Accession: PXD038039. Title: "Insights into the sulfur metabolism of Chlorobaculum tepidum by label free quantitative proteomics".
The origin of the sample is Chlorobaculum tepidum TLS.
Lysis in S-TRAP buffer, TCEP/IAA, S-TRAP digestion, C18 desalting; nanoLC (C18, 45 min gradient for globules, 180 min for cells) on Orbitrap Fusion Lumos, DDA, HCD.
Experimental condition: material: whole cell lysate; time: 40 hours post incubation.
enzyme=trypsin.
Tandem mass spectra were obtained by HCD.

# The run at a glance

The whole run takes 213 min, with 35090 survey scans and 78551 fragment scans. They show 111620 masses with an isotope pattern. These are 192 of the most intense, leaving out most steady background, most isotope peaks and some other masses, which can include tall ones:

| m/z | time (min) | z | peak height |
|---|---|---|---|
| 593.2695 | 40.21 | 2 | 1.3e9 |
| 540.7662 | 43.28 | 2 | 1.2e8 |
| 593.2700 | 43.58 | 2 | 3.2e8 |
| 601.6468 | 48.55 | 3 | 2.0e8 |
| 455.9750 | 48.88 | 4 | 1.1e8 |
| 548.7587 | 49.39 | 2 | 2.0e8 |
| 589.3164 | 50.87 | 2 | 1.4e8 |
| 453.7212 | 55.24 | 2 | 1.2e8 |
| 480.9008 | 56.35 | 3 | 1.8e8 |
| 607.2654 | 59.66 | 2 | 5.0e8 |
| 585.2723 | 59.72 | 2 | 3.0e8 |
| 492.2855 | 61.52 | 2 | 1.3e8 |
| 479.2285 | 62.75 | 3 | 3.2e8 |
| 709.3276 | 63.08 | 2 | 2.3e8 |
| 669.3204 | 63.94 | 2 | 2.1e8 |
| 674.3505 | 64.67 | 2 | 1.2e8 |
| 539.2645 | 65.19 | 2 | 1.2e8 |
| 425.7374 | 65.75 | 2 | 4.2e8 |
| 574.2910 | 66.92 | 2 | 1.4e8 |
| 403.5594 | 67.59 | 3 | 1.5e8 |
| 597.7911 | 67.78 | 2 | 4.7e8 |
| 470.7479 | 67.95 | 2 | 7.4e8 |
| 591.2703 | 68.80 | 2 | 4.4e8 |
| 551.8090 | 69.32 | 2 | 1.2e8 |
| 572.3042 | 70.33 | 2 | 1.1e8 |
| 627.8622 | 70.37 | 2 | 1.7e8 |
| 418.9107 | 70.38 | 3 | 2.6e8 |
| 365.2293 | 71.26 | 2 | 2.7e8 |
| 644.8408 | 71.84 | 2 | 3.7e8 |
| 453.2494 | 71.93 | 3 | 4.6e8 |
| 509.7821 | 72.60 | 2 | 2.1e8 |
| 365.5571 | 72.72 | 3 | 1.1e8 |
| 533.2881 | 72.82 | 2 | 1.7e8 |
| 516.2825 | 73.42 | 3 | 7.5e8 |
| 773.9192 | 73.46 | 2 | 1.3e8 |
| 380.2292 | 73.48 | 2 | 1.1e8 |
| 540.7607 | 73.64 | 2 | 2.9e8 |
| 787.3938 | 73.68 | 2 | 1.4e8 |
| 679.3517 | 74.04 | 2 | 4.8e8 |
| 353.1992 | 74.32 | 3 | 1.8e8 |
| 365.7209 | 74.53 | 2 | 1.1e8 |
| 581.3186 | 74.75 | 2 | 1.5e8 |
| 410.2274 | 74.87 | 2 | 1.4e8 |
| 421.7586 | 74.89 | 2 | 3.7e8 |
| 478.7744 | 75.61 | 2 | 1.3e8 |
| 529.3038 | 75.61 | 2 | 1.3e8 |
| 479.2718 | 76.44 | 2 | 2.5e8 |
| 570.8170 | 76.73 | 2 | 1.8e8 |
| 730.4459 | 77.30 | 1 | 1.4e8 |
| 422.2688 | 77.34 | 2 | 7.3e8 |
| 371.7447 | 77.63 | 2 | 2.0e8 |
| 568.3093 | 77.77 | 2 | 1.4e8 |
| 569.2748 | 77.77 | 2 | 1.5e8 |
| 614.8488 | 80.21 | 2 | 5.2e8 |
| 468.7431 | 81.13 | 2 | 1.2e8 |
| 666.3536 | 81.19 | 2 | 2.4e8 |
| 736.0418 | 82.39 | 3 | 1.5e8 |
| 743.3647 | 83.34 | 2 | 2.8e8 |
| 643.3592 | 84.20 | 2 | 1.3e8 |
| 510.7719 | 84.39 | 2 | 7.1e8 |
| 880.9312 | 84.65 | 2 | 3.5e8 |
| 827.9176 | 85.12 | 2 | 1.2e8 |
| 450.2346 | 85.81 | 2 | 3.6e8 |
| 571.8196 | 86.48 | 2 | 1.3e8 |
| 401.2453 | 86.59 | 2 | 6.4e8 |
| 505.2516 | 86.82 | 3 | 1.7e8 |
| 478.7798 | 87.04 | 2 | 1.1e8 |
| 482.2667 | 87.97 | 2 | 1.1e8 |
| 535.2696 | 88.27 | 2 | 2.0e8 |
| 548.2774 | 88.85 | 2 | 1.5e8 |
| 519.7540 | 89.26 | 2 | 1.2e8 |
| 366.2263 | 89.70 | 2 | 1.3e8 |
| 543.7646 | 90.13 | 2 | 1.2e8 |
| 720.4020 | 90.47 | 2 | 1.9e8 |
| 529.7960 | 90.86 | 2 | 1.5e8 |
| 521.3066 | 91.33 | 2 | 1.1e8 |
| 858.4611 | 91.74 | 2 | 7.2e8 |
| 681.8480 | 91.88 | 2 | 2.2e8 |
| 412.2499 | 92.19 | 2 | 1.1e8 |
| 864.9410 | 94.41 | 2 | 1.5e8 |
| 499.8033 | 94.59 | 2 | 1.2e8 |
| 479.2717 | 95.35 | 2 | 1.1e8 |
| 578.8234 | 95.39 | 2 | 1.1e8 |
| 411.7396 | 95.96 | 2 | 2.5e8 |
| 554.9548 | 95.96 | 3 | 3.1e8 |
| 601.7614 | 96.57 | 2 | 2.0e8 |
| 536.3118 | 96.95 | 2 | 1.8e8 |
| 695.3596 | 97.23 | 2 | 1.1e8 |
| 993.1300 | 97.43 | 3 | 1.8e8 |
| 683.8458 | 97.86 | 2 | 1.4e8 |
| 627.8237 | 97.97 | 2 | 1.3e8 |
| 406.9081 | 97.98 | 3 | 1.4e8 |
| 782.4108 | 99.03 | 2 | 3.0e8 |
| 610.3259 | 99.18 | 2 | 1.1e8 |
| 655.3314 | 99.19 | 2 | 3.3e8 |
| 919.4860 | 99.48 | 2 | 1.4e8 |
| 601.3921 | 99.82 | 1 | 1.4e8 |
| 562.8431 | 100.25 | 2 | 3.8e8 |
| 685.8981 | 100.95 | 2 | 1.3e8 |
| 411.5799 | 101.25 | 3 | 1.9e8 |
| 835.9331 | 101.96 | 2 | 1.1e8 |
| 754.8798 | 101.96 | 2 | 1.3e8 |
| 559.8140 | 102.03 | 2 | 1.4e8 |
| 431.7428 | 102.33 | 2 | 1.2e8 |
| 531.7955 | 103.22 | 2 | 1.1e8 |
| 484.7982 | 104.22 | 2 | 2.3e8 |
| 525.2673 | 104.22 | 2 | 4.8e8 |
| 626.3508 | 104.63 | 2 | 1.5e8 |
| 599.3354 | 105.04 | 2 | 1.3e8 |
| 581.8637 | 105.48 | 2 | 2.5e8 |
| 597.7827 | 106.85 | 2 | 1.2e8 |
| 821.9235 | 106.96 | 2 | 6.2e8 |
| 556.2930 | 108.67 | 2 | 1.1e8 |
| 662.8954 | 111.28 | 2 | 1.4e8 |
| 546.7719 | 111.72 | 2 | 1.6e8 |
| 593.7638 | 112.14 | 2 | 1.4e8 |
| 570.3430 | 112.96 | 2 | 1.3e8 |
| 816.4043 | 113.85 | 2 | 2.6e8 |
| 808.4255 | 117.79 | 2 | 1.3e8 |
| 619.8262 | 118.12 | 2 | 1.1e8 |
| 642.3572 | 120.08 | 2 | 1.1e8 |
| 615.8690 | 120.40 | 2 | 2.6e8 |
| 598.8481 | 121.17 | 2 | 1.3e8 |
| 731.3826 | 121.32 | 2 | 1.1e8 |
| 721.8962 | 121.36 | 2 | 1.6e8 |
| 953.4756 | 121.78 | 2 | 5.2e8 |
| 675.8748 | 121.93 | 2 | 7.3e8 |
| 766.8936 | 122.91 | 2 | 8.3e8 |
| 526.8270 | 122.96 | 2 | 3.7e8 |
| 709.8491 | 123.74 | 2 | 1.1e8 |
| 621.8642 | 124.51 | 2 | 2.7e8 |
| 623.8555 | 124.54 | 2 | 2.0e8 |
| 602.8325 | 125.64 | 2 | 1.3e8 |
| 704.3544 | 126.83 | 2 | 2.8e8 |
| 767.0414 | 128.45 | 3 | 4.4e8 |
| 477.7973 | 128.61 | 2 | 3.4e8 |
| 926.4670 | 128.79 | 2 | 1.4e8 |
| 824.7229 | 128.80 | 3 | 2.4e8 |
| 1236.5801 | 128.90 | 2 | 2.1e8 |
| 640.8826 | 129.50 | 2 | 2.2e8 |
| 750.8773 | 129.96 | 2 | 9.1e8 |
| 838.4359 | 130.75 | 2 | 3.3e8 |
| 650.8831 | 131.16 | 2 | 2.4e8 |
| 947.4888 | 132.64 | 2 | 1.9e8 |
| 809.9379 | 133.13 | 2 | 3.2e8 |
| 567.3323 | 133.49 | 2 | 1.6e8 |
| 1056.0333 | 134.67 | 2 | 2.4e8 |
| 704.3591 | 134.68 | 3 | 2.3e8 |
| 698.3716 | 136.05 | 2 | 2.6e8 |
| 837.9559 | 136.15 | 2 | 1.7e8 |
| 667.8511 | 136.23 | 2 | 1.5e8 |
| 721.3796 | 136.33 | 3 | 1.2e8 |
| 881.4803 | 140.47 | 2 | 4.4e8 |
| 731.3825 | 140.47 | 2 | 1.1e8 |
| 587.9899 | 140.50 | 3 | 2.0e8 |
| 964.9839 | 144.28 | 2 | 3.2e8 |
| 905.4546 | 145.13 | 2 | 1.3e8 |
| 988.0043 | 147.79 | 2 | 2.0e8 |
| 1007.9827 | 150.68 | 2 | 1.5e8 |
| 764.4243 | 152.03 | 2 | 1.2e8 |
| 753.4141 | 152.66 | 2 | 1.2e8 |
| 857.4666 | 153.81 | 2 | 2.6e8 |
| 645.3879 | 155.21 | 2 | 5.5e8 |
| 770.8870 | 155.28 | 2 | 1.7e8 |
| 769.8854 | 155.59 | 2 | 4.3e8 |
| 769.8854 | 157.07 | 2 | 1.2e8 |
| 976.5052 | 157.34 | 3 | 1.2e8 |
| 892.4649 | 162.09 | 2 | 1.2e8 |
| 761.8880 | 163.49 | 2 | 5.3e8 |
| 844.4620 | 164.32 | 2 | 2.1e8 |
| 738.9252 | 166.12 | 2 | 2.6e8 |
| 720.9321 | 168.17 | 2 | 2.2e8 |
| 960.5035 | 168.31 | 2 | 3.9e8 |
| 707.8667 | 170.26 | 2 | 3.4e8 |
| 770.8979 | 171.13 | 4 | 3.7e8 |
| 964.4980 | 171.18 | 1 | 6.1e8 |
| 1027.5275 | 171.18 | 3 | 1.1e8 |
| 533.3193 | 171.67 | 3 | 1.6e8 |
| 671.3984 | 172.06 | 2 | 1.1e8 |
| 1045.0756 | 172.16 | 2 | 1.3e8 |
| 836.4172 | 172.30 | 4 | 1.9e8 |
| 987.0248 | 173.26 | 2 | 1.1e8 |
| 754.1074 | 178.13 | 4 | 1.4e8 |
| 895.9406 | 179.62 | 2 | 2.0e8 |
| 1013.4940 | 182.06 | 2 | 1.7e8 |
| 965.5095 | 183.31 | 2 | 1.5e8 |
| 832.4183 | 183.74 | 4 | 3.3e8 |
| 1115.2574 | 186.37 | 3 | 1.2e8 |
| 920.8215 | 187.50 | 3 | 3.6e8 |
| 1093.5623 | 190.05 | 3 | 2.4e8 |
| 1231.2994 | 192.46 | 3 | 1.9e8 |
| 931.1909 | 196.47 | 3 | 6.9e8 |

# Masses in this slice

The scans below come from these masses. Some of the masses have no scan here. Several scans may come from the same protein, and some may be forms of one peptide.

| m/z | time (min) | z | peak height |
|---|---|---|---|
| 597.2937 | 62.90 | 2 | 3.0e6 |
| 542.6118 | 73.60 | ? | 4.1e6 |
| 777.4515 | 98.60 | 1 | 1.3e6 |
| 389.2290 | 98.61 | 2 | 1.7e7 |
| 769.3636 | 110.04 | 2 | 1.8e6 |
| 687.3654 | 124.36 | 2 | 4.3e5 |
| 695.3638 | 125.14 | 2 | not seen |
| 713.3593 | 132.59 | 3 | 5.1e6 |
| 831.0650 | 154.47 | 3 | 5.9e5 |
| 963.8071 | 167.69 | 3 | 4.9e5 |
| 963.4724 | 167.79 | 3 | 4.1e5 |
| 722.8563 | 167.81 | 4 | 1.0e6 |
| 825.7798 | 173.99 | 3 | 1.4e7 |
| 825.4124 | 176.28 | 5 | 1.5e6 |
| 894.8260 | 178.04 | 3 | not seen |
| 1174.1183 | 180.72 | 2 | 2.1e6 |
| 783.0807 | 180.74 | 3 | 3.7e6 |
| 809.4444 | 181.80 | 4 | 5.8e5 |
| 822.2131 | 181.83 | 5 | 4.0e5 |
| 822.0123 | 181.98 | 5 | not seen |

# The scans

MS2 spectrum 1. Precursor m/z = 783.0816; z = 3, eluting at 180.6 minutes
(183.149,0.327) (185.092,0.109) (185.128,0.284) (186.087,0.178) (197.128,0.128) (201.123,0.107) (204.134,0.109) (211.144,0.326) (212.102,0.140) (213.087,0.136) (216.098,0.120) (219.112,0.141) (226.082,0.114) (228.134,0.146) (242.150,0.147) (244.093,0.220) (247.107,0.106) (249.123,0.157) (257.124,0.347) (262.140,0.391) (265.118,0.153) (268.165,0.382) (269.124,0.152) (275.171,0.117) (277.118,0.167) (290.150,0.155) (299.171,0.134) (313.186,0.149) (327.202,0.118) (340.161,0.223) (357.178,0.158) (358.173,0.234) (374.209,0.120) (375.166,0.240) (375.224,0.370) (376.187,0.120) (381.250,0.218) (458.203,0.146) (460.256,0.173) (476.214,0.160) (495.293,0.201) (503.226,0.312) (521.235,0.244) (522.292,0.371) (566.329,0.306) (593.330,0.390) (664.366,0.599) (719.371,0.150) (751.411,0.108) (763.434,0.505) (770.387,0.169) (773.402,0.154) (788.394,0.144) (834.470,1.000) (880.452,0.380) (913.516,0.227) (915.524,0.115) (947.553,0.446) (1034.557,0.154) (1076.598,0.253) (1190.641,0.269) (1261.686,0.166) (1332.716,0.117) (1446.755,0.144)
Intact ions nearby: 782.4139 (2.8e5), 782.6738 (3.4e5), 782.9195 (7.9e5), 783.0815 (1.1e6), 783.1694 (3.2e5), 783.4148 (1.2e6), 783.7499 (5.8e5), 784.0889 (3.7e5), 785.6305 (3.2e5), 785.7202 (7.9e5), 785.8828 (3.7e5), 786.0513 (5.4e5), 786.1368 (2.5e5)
Peptide candidates:
1. AGQTYPAVLNAANEIAVAAFLDK	99%
Protein: 1-deoxy-D-xylulose 5-phosphate reductoisomerase (dxr, Q8KG43)
Annotated peaks: internal IA (185.128), internal GQ (186.087), internal NE-CO (216.098), internal AF (219.112), internal NE-H2O (226.082), internal LN (228.134), internal AVA (242.150), internal NE (244.093), internal TY-H2O (247.107), b3+ (257.124), y2+ (262.140), internal TY (265.118), internal PAV (268.165), internal AAF (290.150), internal LNA (299.171), internal AVAA (313.186), internal VLN (327.202), b4-H2O+ (340.161), internal NEI (357.178), b4+ (358.173), y3+ (375.224), internal FLD (376.187), internal PAVL (381.250), internal PAVLN (495.293), b5-H2O+ (503.226), b5+ (521.235), y4+ (522.292), internal PAVLNA (566.329), y5+ (593.330), y6+ (664.366), y7+ (763.434), b8-H2O+ (770.387), b8+ (788.394), y8+ (834.470), y9+ (947.553), y10+ (1076.598), y11+ (1190.641), y12+ (1261.686), y13+ (1332.716), y14+ (1446.755)

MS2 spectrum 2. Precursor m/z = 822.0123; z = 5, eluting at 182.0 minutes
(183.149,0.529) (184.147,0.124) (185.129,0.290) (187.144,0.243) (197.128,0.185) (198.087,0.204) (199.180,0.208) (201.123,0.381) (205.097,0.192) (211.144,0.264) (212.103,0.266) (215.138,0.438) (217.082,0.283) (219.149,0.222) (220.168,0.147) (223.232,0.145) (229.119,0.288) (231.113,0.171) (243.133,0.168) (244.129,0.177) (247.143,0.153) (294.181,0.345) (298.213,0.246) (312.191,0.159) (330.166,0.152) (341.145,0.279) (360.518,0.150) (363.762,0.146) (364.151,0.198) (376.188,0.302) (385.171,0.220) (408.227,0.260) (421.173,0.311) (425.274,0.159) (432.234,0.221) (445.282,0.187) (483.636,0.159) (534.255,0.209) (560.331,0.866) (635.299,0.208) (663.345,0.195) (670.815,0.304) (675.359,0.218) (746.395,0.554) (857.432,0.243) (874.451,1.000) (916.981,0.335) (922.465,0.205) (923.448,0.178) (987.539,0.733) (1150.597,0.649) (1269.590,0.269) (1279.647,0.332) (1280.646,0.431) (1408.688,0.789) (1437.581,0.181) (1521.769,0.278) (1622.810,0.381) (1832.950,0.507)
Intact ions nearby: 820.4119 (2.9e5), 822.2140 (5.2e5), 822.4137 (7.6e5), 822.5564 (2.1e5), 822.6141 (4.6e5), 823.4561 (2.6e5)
Peptide candidates:
1. IGFTDIAGTVDKTMQAHEAWTPITLEEYLQADKWAR	90%
Protein: 1-deoxy-D-xylulose 5-phosphate reductoisomerase (dxr, Q8KG43)
Annotated peaks: internal PI-CO (183.149), internal IA (185.129), internal IT-CO (187.144), internal IT-H2O (197.128), internal TV (201.123), internal GF (205.097), internal PI (211.144), internal IT (215.138), internal TD (217.082), internal DI (229.119), internal LE (243.133), internal DK (244.129), internal TPI-H2O (294.181), internal TPI (312.191), internal TDI (330.166), internal FTD (364.151), internal GFTD (421.173), internal PITL (425.274), y3+ (432.234), b5+ (534.255), y4+ (560.331), y5+ (675.359), y6+ (746.395), y7-NH3+ (857.432), y7+ (874.451), y15++ (916.981), y8+ (987.539), y9+ (1150.597), y10+ (1279.647), y10+ isotope (1280.646), y11+ (1408.688), y12+ (1521.769), y13+ (1622.810), y15+ (1832.950)

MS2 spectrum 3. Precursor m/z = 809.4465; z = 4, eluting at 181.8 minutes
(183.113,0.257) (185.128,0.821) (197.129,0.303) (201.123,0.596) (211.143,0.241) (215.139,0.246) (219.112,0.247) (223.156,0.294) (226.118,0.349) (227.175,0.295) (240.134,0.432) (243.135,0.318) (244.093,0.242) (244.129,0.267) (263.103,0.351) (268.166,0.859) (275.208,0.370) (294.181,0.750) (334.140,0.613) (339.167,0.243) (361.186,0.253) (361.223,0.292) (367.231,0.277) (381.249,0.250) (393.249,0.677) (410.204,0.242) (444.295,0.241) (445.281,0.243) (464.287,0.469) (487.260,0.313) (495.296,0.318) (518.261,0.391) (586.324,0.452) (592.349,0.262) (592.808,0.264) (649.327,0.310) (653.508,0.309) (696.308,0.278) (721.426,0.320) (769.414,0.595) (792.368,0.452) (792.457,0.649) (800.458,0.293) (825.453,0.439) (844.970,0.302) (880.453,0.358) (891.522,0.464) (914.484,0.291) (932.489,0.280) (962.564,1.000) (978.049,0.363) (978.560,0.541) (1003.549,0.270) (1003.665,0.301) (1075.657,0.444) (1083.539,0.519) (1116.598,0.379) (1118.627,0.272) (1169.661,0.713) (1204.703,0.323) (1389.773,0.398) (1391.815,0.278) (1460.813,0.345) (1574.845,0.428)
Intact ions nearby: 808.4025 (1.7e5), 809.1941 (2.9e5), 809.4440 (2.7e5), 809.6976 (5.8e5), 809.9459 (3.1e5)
Peptide candidates:
1. LAFDALKAGQTYPAVLNAANEIAVAAFLDKK via the M+1 peak	90%
Protein: 1-deoxy-D-xylulose 5-phosphate reductoisomerase (dxr, Q8KG43)
Annotated peaks: b2+ (185.128), internal PAV (268.166), y2+ (275.208), internal AFD (334.140), internal PAVL (381.249), internal PAVLN (495.296), b5+ (518.261), y6+ (721.426), y7+ (792.457), y8+ (891.522), b18-NH3++ (914.484), y9+ (962.564), y19++ (978.049), y10+ (1075.657), b11+ (1116.598), y11+ (1204.703), y13+ (1389.773), y14+ (1460.813), y15+ (1574.845)

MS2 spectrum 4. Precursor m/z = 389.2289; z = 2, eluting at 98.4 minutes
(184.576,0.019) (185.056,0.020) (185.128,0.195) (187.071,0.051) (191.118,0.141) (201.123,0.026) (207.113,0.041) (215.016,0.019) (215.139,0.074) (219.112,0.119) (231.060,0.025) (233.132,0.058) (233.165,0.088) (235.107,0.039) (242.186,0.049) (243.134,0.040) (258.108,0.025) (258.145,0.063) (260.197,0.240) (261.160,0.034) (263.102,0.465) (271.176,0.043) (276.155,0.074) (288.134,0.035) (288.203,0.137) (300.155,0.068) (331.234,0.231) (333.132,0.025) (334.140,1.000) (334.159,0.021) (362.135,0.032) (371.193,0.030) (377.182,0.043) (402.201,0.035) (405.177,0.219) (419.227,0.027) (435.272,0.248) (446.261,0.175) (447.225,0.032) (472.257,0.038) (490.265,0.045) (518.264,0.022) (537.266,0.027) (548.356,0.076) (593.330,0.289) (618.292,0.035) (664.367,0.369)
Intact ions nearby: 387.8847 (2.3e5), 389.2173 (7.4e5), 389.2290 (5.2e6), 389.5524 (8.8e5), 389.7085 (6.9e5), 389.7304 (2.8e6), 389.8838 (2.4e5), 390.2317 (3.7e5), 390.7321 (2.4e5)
Peptide candidates:
1. LAFDALK	98%
Protein: 1-deoxy-D-xylulose 5-phosphate reductoisomerase (dxr, Q8KG43)
Annotated peaks: b2+ (185.128), y2-H2O+ (242.186), y2+ (260.197), internal DAL (300.155), y3+ (331.234), internal AFD (334.140), internal AFDA (405.177), a4+ (419.227), y4+ (446.261), b4+ (447.225), a5+ (490.265), b5+ (518.264), y5+ (593.330), y6+ (664.367)

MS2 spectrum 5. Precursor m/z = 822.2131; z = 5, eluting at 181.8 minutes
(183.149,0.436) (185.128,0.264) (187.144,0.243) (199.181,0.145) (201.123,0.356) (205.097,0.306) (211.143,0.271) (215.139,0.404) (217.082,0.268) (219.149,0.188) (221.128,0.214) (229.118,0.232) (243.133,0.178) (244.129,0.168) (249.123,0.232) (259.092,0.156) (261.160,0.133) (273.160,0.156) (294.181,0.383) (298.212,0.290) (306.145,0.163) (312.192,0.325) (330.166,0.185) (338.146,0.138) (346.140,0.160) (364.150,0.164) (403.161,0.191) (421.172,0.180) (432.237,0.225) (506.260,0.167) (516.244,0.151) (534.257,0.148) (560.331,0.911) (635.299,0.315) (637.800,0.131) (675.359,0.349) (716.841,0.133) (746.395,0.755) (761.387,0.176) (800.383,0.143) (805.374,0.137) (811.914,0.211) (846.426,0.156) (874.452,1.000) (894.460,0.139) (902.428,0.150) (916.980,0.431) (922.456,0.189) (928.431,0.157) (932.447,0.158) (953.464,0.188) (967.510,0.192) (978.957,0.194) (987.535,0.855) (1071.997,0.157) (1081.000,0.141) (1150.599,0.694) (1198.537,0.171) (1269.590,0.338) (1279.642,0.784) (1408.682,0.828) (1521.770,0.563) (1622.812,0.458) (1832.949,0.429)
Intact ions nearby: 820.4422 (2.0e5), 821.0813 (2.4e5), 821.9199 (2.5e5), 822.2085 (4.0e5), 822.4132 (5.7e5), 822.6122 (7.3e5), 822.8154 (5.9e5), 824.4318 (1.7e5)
Peptide candidates:
1. IGFTDIAGTVDKTMQAHEAWTPITLEEYLQADKWAR via the M+1 peak	90%
Protein: 1-deoxy-D-xylulose 5-phosphate reductoisomerase (dxr, Q8KG43)
Annotated peaks: internal PI-CO (183.149), internal IA (185.128), internal IT-CO (187.144), internal TV (201.123), internal GF (205.097), internal PI (211.143), internal IT (215.139), internal TD (217.082), internal FT-CO (221.128), internal DI (229.118), internal LE (243.133), internal DK (244.129), internal FT (249.123), internal EE (259.092), internal TPI-H2O (294.181), internal GFT (306.145), internal TPI (312.192), internal TDI (330.166), internal AHE (338.146), internal FTD-H2O (346.140), internal FTD (364.150), internal GFTD (421.172), y3+ (432.237), a5+ (506.260), b5-H2O+ (516.244), b5+ (534.257), y4+ (560.331), y5+ (675.359), y6+ (746.395), y12++ (761.387), y13++ (811.914), y7+ (874.452), y15++ (916.980), y16++ (967.510), y8+ (987.535), y9+ (1150.599), y10+ (1279.642), y11+ (1408.682), y12+ (1521.770), y13+ (1622.812), y15+ (1832.949)

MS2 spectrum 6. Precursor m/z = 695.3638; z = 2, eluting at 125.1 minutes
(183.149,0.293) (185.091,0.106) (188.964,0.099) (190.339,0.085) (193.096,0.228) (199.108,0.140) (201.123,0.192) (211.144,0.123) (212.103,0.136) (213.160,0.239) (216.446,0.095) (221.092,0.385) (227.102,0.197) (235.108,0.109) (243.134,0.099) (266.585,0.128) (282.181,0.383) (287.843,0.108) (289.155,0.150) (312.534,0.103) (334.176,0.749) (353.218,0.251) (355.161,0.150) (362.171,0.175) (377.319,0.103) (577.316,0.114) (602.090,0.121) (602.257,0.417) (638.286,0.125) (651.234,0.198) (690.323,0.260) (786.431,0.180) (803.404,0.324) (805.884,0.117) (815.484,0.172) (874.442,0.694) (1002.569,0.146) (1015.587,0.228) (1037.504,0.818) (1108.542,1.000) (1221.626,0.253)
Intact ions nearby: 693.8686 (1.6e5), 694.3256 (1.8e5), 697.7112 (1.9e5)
Peptide candidates:
1. APIAYALAW(diox)PER	85%
Protein: 1-deoxy-D-xylulose 5-phosphate reductoisomerase (dxr, Q8KG43)
Annotated peaks: internal PI-CO (183.149), internal PE-CO (199.108), internal PI (211.144), internal PE (227.102), internal AY (235.108), b3+ (282.181), b4+ (353.218), y4-NH3+ (602.257), y5+ (690.323), y6+ (803.404), y7+ (874.442), y8+ (1037.504), y9+ (1108.542), y10+ (1221.626)

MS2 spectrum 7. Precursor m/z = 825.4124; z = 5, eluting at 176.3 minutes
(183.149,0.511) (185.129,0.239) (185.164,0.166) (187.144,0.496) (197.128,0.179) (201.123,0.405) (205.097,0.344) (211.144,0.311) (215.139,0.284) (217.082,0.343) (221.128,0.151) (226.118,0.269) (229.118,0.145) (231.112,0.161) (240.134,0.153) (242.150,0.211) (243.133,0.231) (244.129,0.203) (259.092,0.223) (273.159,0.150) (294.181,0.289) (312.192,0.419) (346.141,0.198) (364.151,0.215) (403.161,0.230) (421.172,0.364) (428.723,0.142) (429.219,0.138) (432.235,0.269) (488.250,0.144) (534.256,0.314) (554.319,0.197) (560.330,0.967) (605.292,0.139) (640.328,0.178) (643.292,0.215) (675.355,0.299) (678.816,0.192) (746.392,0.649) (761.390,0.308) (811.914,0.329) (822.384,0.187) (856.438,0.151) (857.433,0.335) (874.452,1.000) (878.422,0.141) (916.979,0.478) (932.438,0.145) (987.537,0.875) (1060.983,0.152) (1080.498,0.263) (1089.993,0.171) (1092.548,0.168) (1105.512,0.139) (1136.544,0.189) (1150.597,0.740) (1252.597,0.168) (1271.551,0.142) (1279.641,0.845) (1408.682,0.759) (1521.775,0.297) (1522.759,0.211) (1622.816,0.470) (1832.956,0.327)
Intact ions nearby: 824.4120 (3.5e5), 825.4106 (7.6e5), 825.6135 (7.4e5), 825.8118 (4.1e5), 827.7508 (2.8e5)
Peptide candidates:
1. IGFTDIAGTVDKTM(ox)QAHEAWTPITLEEYLQADKWAR via the M+1 peak	70%
2. IGFTDIAGTVDKTMQAHEAW(ox)TPITLEEYLQADKWAR via the M+1 peak	20%
Positional isomers that this scan does not fully resolve.
Protein: 1-deoxy-D-xylulose 5-phosphate reductoisomerase (dxr, Q8KG43)
Annotated peaks (top candidate): internal PI-CO (183.149), internal IA (185.129), internal IT-CO (187.144), internal IT-H2O (197.128), internal TV (201.123), internal GF (205.097), internal PI (211.144), internal IT (215.139), internal TD (217.082), internal DI (229.118), internal LQ (242.150), internal LE (243.133), internal DK (244.129), internal EE (259.092), internal TPI-H2O (294.181), internal TPI (312.192), internal FTD-H2O (346.141), internal FTD (364.151), internal GFTD (421.172), y7-H2O++ (428.723), y7-NH3++ (429.219), y3+ (432.235), b5+ (534.256), internal PITLE (554.319), y4+ (560.330), y10++ (640.328), y5+ (675.355), y6+ (746.392), y12++ (761.390), y13++ (811.914), y7-H2O+ (856.438), y7-NH3+ (857.433), y7+ (874.452), y15++ (916.979), y8+ (987.537), b21-H2O++ (1136.544), y9+ (1150.597), y10+ (1279.641), y11+ (1408.682), y12+ (1521.775), y13+ (1622.816), y15+ (1832.956)

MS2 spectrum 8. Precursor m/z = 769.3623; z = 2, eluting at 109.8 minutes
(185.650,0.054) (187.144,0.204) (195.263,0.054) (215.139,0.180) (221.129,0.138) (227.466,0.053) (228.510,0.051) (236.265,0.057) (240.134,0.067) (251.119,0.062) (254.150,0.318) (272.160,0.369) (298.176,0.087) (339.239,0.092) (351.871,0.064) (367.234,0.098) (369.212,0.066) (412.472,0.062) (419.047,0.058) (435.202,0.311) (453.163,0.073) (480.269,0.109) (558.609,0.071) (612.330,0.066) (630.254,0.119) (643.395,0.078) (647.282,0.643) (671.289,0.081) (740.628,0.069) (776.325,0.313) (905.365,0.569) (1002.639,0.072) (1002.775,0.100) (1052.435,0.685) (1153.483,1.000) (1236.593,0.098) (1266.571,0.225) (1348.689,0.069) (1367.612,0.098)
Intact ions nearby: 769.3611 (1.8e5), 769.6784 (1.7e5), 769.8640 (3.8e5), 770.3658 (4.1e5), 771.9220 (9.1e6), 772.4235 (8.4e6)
Peptide candidates:
1. VATLTFEEPDMER	99%
Protein: 1-deoxy-D-xylulose 5-phosphate reductoisomerase (dxr, Q8KG43)
Annotated peaks: internal TL-CO (187.144), internal TL (215.139), b3-H2O+ (254.150), b3+ (272.160), b4-H2O+ (367.234), y3+ (435.202), y5-NH3+ (630.254), y5+ (647.282), y6+ (776.325), y7+ (905.365), y8+ (1052.435), y9+ (1153.483), y10+ (1266.571), y11+ (1367.612)

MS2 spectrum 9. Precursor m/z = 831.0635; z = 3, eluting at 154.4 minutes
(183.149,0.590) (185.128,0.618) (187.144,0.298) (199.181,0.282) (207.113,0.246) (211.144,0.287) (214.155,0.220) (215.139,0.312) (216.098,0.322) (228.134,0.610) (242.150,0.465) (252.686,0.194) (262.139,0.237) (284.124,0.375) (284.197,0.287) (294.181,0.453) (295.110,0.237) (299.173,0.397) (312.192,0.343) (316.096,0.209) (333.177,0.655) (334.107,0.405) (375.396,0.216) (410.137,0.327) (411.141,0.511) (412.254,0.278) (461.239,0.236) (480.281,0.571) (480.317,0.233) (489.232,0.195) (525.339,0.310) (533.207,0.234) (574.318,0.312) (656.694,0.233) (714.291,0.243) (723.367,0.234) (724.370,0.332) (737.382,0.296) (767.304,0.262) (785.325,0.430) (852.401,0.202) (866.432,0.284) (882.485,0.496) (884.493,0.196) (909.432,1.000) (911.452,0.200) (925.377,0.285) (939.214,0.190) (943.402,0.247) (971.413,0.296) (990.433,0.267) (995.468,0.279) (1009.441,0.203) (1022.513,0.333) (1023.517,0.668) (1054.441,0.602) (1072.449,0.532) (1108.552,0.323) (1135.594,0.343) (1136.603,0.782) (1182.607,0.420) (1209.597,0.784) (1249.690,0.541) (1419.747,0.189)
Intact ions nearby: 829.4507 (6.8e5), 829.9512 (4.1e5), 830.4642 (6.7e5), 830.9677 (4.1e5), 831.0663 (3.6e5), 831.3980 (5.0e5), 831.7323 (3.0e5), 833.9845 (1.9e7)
Peptide candidates:
1. TM(ox)QAHEAWTPITLEEYLQADK	99%
Protein: 1-deoxy-D-xylulose 5-phosphate reductoisomerase (dxr, Q8KG43)
Annotated peaks: y2+ (262.139), b5-H2O++ (284.124), internal TPI-H2O (294.181), internal TPI (312.192), y3+ (333.177), y4+ (461.239), y8-H2O++ (489.232), y5+ (574.318), b6+ (714.291), y6+ (737.382), b7-H2O+ (767.304), b7+ (785.325), y7+ (866.432), b8+ (971.413), y8+ (995.468), y17++ (1022.513), b9-H2O+ (1054.441), b9+ (1072.449), y9+ (1108.552), y10+ (1209.597), y12+ (1419.747)

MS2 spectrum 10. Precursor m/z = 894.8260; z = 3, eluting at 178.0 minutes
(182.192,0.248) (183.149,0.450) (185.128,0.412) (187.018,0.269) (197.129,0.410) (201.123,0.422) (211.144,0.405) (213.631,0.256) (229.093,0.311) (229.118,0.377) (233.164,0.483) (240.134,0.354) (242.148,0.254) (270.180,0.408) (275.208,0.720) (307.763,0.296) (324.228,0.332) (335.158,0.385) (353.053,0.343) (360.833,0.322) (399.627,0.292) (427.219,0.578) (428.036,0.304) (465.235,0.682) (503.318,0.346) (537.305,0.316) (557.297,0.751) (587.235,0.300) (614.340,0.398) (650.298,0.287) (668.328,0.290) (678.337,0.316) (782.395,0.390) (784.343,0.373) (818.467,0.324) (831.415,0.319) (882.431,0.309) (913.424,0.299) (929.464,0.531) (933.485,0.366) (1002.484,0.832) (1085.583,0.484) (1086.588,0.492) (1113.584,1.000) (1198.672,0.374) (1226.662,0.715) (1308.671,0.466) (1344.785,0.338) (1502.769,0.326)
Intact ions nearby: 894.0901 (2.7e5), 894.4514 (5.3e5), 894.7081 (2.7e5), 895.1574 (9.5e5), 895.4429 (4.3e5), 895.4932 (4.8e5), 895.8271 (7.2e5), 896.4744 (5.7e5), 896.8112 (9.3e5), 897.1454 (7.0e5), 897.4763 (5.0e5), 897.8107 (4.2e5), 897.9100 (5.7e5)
Peptide candidates: unknown

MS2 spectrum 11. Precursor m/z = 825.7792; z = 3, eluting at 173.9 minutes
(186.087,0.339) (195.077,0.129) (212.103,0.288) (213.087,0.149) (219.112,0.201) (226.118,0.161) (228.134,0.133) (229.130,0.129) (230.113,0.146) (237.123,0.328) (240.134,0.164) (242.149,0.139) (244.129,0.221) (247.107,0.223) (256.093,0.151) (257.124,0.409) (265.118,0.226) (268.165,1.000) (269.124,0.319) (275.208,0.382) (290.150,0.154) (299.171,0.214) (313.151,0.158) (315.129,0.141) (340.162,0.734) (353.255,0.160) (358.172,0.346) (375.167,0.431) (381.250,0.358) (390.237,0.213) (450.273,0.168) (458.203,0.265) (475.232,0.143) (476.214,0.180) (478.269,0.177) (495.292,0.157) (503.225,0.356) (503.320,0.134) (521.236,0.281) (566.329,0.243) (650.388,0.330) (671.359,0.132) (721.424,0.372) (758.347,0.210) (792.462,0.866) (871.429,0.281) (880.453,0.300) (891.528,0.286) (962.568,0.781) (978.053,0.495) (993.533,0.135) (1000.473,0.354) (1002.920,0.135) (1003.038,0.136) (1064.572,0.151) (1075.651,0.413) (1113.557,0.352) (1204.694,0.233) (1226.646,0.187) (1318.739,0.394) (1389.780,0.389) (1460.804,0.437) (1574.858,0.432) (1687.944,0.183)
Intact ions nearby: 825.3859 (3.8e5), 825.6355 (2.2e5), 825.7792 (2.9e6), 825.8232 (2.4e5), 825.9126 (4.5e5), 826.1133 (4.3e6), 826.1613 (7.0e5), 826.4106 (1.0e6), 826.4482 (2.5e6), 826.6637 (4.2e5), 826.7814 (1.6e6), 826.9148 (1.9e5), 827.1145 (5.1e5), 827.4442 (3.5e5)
Relative to scan 1, this peptide measures about 128.09 Da heavier. The peaks in common include that scan's b3+, b4+ and b5+. Shifted by that mass: that scan's y2+ to 390.237 (y3+ here), y3+ to 503.320 (y4+ here), y4+ to 650.388 (y5+ here), y5+ to 721.424 (y6+ here), y6+ to 792.462 (y7+ here).
Peptide candidates:
1. AGQTYPAVLNAANEIAVAAFLDKK	99%
Protein: 1-deoxy-D-xylulose 5-phosphate reductoisomerase (dxr, Q8KG43)
Annotated peaks: internal GQ (186.087), internal QT-H2O (212.103), internal AF (219.112), internal LN (228.134), a3+ (229.130), internal QT (230.113), internal TY-CO (237.123), internal AVA (242.149), internal DK (244.129), internal TY-H2O (247.107), b3+ (257.124), internal TY (265.118), internal PAV (268.165), y2+ (275.208), internal AAF (290.150), internal LNA (299.171), internal ANE (315.129), b4-H2O+ (340.162), b4+ (358.172), internal PAVL (381.250), y3+ (390.237), internal PAVLN (495.292), b5-H2O+ (503.225), y4+ (503.320), b5+ (521.236), internal PAVLNA (566.329), y5+ (650.388), y6+ (721.424), y7+ (792.462), y8+ (891.528), y9+ (962.568), y19++ (978.053), y10+ (1075.651), y11+ (1204.694), y12+ (1318.739), y13+ (1389.780), y14+ (1460.804), y15+ (1574.858), y16+ (1687.944)
Likely also present: GTDSIGSIDYAKEHTELEKIIELYEQYR/4 at m/z 825.91, with y5+ (758.347), y6+ (871.429), y7+ (1000.473), y8+ (1113.557), y9+ (1226.646)

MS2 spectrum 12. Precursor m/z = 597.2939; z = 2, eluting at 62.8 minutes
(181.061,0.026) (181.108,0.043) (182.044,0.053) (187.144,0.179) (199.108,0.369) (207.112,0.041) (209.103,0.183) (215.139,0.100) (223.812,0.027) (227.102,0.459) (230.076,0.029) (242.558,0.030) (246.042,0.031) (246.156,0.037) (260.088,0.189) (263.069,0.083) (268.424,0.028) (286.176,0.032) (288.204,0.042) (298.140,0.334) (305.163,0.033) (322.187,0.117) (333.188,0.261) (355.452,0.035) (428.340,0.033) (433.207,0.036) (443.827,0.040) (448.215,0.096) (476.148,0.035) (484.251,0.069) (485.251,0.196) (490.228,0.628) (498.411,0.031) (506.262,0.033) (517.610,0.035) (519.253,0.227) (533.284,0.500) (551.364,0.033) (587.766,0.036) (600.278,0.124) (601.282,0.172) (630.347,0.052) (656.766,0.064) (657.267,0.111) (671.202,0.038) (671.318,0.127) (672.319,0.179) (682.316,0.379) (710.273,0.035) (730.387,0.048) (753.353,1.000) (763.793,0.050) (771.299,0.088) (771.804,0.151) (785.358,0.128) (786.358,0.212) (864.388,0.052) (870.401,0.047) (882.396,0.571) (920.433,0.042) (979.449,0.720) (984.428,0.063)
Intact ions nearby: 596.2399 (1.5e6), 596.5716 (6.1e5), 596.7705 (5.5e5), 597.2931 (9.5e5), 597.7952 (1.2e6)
Peptide candidates:
1. LTPEAYADSAR	99%
Protein: SpoU rRNA methylase family protein (CT1255, Q8KD02)
Annotated peaks: a2+ (187.144), internal TP (199.108), b2+ (215.139), internal PE (227.102), y2+ (246.156), internal PEA (298.140), y3+ (333.188), y4+ (448.215), y9++ (490.228), y5+ (519.253), y6+ (682.316), y7+ (753.353), y8-H2O+ (864.388), y8+ (882.396), y9+ (979.449)
Likely also present: SGDM(ox)NADYFR/2 at m/z 596.24, with b3+ (260.088), y2+ (322.187), y3+ (485.251), y4+ (600.278), y5+ (671.318), y6+ (785.358)

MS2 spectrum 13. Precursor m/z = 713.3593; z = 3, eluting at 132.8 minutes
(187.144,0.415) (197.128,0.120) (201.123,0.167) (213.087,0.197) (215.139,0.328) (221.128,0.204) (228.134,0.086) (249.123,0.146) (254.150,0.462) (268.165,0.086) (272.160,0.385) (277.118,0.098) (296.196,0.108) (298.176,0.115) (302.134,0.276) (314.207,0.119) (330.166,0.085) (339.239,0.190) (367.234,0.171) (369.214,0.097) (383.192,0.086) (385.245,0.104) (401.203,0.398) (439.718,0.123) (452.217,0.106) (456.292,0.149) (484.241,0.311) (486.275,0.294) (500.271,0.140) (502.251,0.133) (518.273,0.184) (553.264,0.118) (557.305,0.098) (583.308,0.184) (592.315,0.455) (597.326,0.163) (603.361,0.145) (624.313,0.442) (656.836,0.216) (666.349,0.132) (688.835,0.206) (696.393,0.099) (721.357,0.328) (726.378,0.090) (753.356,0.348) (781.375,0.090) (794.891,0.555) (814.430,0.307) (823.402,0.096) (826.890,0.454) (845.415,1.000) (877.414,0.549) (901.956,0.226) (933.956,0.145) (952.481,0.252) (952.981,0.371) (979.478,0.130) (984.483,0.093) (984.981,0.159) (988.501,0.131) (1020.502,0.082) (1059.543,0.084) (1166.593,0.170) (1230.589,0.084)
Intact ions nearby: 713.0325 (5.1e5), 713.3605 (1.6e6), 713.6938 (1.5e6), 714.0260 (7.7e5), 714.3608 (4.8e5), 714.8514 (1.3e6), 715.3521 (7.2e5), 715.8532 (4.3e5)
Peptide candidates:
1. VATLTFEEPDM(ox)ERFPALR	99%
Protein: 1-deoxy-D-xylulose 5-phosphate reductoisomerase (dxr, Q8KG43)
Annotated peaks: b3-H2O+ (254.150), b3+ (272.160), b4-H2O+ (367.234), b4+ (385.245), y4+ (456.292), y8-CH4SO++ (486.275), y8++ (518.273), y10-CH4SO++ (592.315), y5+ (603.361), y10++ (624.313), y11-CH4SO++ (656.836), y11++ (688.835), y12-CH4SO++ (721.357), y12++ (753.356), y13-CH4SO++ (794.891), y13++ (826.890), y14-CH4SO++ (845.415), y14++ (877.414), y15-CH4SO++ (901.956), y15++ (933.956), y16-CH4SO++ (952.481), y16-CH4SO++ isotope (952.981), y16++ (984.483), y16++ isotope (984.981), b9+ (988.501), y10-NH3+ (1230.589)

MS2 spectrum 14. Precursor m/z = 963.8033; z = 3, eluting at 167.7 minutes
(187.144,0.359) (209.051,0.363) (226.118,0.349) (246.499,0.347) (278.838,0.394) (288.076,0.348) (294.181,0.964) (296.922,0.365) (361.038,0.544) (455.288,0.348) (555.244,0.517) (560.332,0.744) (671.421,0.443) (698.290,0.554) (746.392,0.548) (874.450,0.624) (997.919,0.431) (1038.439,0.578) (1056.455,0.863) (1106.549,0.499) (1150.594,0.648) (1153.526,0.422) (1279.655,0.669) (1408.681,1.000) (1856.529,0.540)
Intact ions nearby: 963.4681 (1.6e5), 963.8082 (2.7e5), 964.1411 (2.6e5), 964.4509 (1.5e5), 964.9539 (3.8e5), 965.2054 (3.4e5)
Peptide candidates:
1. TMQAHEAWTPITLEEYLQADKWAR via the M+1 peak	90%
Protein: 1-deoxy-D-xylulose 5-phosphate reductoisomerase (dxr, Q8KG43)
Annotated peaks: y4+ (560.332), b6+ (698.290), y6+ (746.392), y7+ (874.450), b9-H2O+ (1038.439), b9+ (1056.455), y9+ (1150.594), y11+ (1408.681)

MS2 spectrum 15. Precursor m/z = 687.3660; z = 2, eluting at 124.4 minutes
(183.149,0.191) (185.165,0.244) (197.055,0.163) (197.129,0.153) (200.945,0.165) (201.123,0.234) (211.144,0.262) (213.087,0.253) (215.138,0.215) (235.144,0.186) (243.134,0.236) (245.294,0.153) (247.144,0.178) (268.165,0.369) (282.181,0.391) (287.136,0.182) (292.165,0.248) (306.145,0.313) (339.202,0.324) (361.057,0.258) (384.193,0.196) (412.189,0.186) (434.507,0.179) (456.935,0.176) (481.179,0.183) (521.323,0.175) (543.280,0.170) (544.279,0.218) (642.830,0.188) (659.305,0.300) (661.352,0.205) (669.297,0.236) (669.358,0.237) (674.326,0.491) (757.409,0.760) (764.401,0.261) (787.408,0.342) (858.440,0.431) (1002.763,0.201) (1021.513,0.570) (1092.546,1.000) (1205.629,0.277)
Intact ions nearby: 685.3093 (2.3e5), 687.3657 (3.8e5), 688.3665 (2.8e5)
Compared with scan 6, the neutral mass is about 16.00 Da lighter. Shared peaks include that scan's b3+. Shifted by that mass: scan 6's y5+ to 674.326, y6+ to 787.408, y7+ to 858.440, y8+ to 1021.513, y9+ to 1092.546.
Peptide candidates:
1. APIAYALAW(ox)PER	70%
Protein: 1-deoxy-D-xylulose 5-phosphate reductoisomerase (dxr, Q8KG43), if the peptide is right
Annotated peaks: b3+ (282.181), y2-NH3+ (287.136), internal AYA (306.145), y5+ (674.326), y6+ (787.408), y7+ (858.440), y8+ (1021.513), y9+ (1092.546), y10+ (1205.629)

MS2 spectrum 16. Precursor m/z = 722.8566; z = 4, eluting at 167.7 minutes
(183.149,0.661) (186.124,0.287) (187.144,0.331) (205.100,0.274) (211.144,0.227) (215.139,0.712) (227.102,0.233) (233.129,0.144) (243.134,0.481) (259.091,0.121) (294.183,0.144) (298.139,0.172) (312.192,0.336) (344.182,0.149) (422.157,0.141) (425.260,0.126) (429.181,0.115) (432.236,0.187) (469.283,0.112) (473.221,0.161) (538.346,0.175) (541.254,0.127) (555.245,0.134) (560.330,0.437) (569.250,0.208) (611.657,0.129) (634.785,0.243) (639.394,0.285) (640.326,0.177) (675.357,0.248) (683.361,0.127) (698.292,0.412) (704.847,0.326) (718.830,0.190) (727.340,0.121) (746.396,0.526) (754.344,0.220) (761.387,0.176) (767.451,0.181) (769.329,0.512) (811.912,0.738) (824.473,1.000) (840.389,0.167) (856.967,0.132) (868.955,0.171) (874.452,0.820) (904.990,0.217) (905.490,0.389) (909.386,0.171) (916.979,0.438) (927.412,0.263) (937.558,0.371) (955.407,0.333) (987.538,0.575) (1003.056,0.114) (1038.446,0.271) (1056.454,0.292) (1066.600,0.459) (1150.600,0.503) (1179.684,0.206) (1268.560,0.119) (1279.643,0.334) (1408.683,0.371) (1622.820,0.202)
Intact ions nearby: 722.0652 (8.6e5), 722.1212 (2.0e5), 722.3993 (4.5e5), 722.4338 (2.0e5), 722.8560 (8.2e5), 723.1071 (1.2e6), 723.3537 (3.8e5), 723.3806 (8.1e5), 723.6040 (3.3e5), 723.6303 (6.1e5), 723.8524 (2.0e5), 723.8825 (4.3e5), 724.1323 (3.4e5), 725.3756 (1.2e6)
Against scan 2, the neutral mass is about 1217.63 Da lighter. Shared peaks include that scan's y6+, y7+, y8+, y9+, y10+, y11+, y13+ and y15++.
Peptide candidates:
1. TMQAHEAWTPITLEEYLQADKWAR	99%
Protein: 1-deoxy-D-xylulose 5-phosphate reductoisomerase (dxr, Q8KG43)
Annotated peaks: internal PI-CO (183.149), internal IT-CO (187.144), a2+ (205.100), internal PI (211.144), internal IT (215.139), internal LE (243.134), internal EE (259.091), internal TPI-H2O (294.183), internal TPI (312.192), internal TLE (344.182), internal EEY (422.157), y3+ (432.236), internal TLEE (473.221), a5+ (541.254), y4+ (560.330), b5+ (569.250), y15+++ (611.657), y10++ (640.326), y5+ (675.357), internal PITLEE (683.361), b6+ (698.292), y11++ (704.847), y6+ (746.396), y12++ (761.387), b7+ (769.329), y13++ (811.912), y7+ (874.452), y15++ (916.979), a8+ (927.412), b8+ (955.407), y8+ (987.538), b9-H2O+ (1038.446), b9+ (1056.454), y9+ (1150.600), y10+ (1279.643), y11+ (1408.683), y13+ (1622.820)

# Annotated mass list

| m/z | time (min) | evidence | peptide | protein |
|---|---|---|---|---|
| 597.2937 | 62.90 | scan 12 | LTPEAYADSAR | SpoU rRNA methylase family protein (Q8KD02) |
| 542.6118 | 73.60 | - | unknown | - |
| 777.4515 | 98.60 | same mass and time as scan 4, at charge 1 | LAFDALK | dxr |
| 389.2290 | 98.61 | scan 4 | LAFDALK | dxr |
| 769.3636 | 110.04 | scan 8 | VATLTFEEPDMER | dxr |
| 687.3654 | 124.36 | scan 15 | APIAYALAW(ox)PER (uncertain) | dxr, if the peptide is right |
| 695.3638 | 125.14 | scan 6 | APIAYALAW(diox)PER | dxr |
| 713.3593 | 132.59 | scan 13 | VATLTFEEPDM(ox)ERFPALR | dxr |
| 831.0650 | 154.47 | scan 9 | TM(ox)QAHEAWTPITLEEYLQADK | dxr |
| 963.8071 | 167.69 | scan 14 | TMQAHEAWTPITLEEYLQADKWAR via the M+1 peak | dxr |
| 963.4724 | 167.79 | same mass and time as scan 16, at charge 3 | TMQAHEAWTPITLEEYLQADKWAR | dxr |
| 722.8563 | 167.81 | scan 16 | TMQAHEAWTPITLEEYLQADKWAR | dxr |
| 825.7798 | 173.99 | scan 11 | AGQTYPAVLNAANEIAVAAFLDKK | dxr |
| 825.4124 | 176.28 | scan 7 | IGFTDIAGTVDKTM(ox)QAHEAWTPITLEEYLQADKWAR via the M+1 peak (site uncertain) | dxr |
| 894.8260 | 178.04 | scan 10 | unknown | - |
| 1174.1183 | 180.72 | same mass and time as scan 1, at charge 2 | AGQTYPAVLNAANEIAVAAFLDK | dxr |
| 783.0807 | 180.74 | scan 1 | AGQTYPAVLNAANEIAVAAFLDK | dxr |
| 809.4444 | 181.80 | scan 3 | LAFDALKAGQTYPAVLNAANEIAVAAFLDKK via the M+1 peak | dxr |
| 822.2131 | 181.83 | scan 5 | IGFTDIAGTVDKTMQAHEAWTPITLEEYLQADKWAR via the M+1 peak | dxr |
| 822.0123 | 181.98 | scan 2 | IGFTDIAGTVDKTMQAHEAWTPITLEEYLQADKWAR | dxr |

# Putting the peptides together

- Scans 1, 2, 3, 4, 5, 6, 7, 8, 9, 11, 13, 14 and 16: 10 peptides of 1-deoxy-D-xylulose 5-phosphate reductoisomerase (dxr, Q8KG43). These scans cover residues 266-277 and 290-374 of its 382 residues. Scan 15 may belong here too.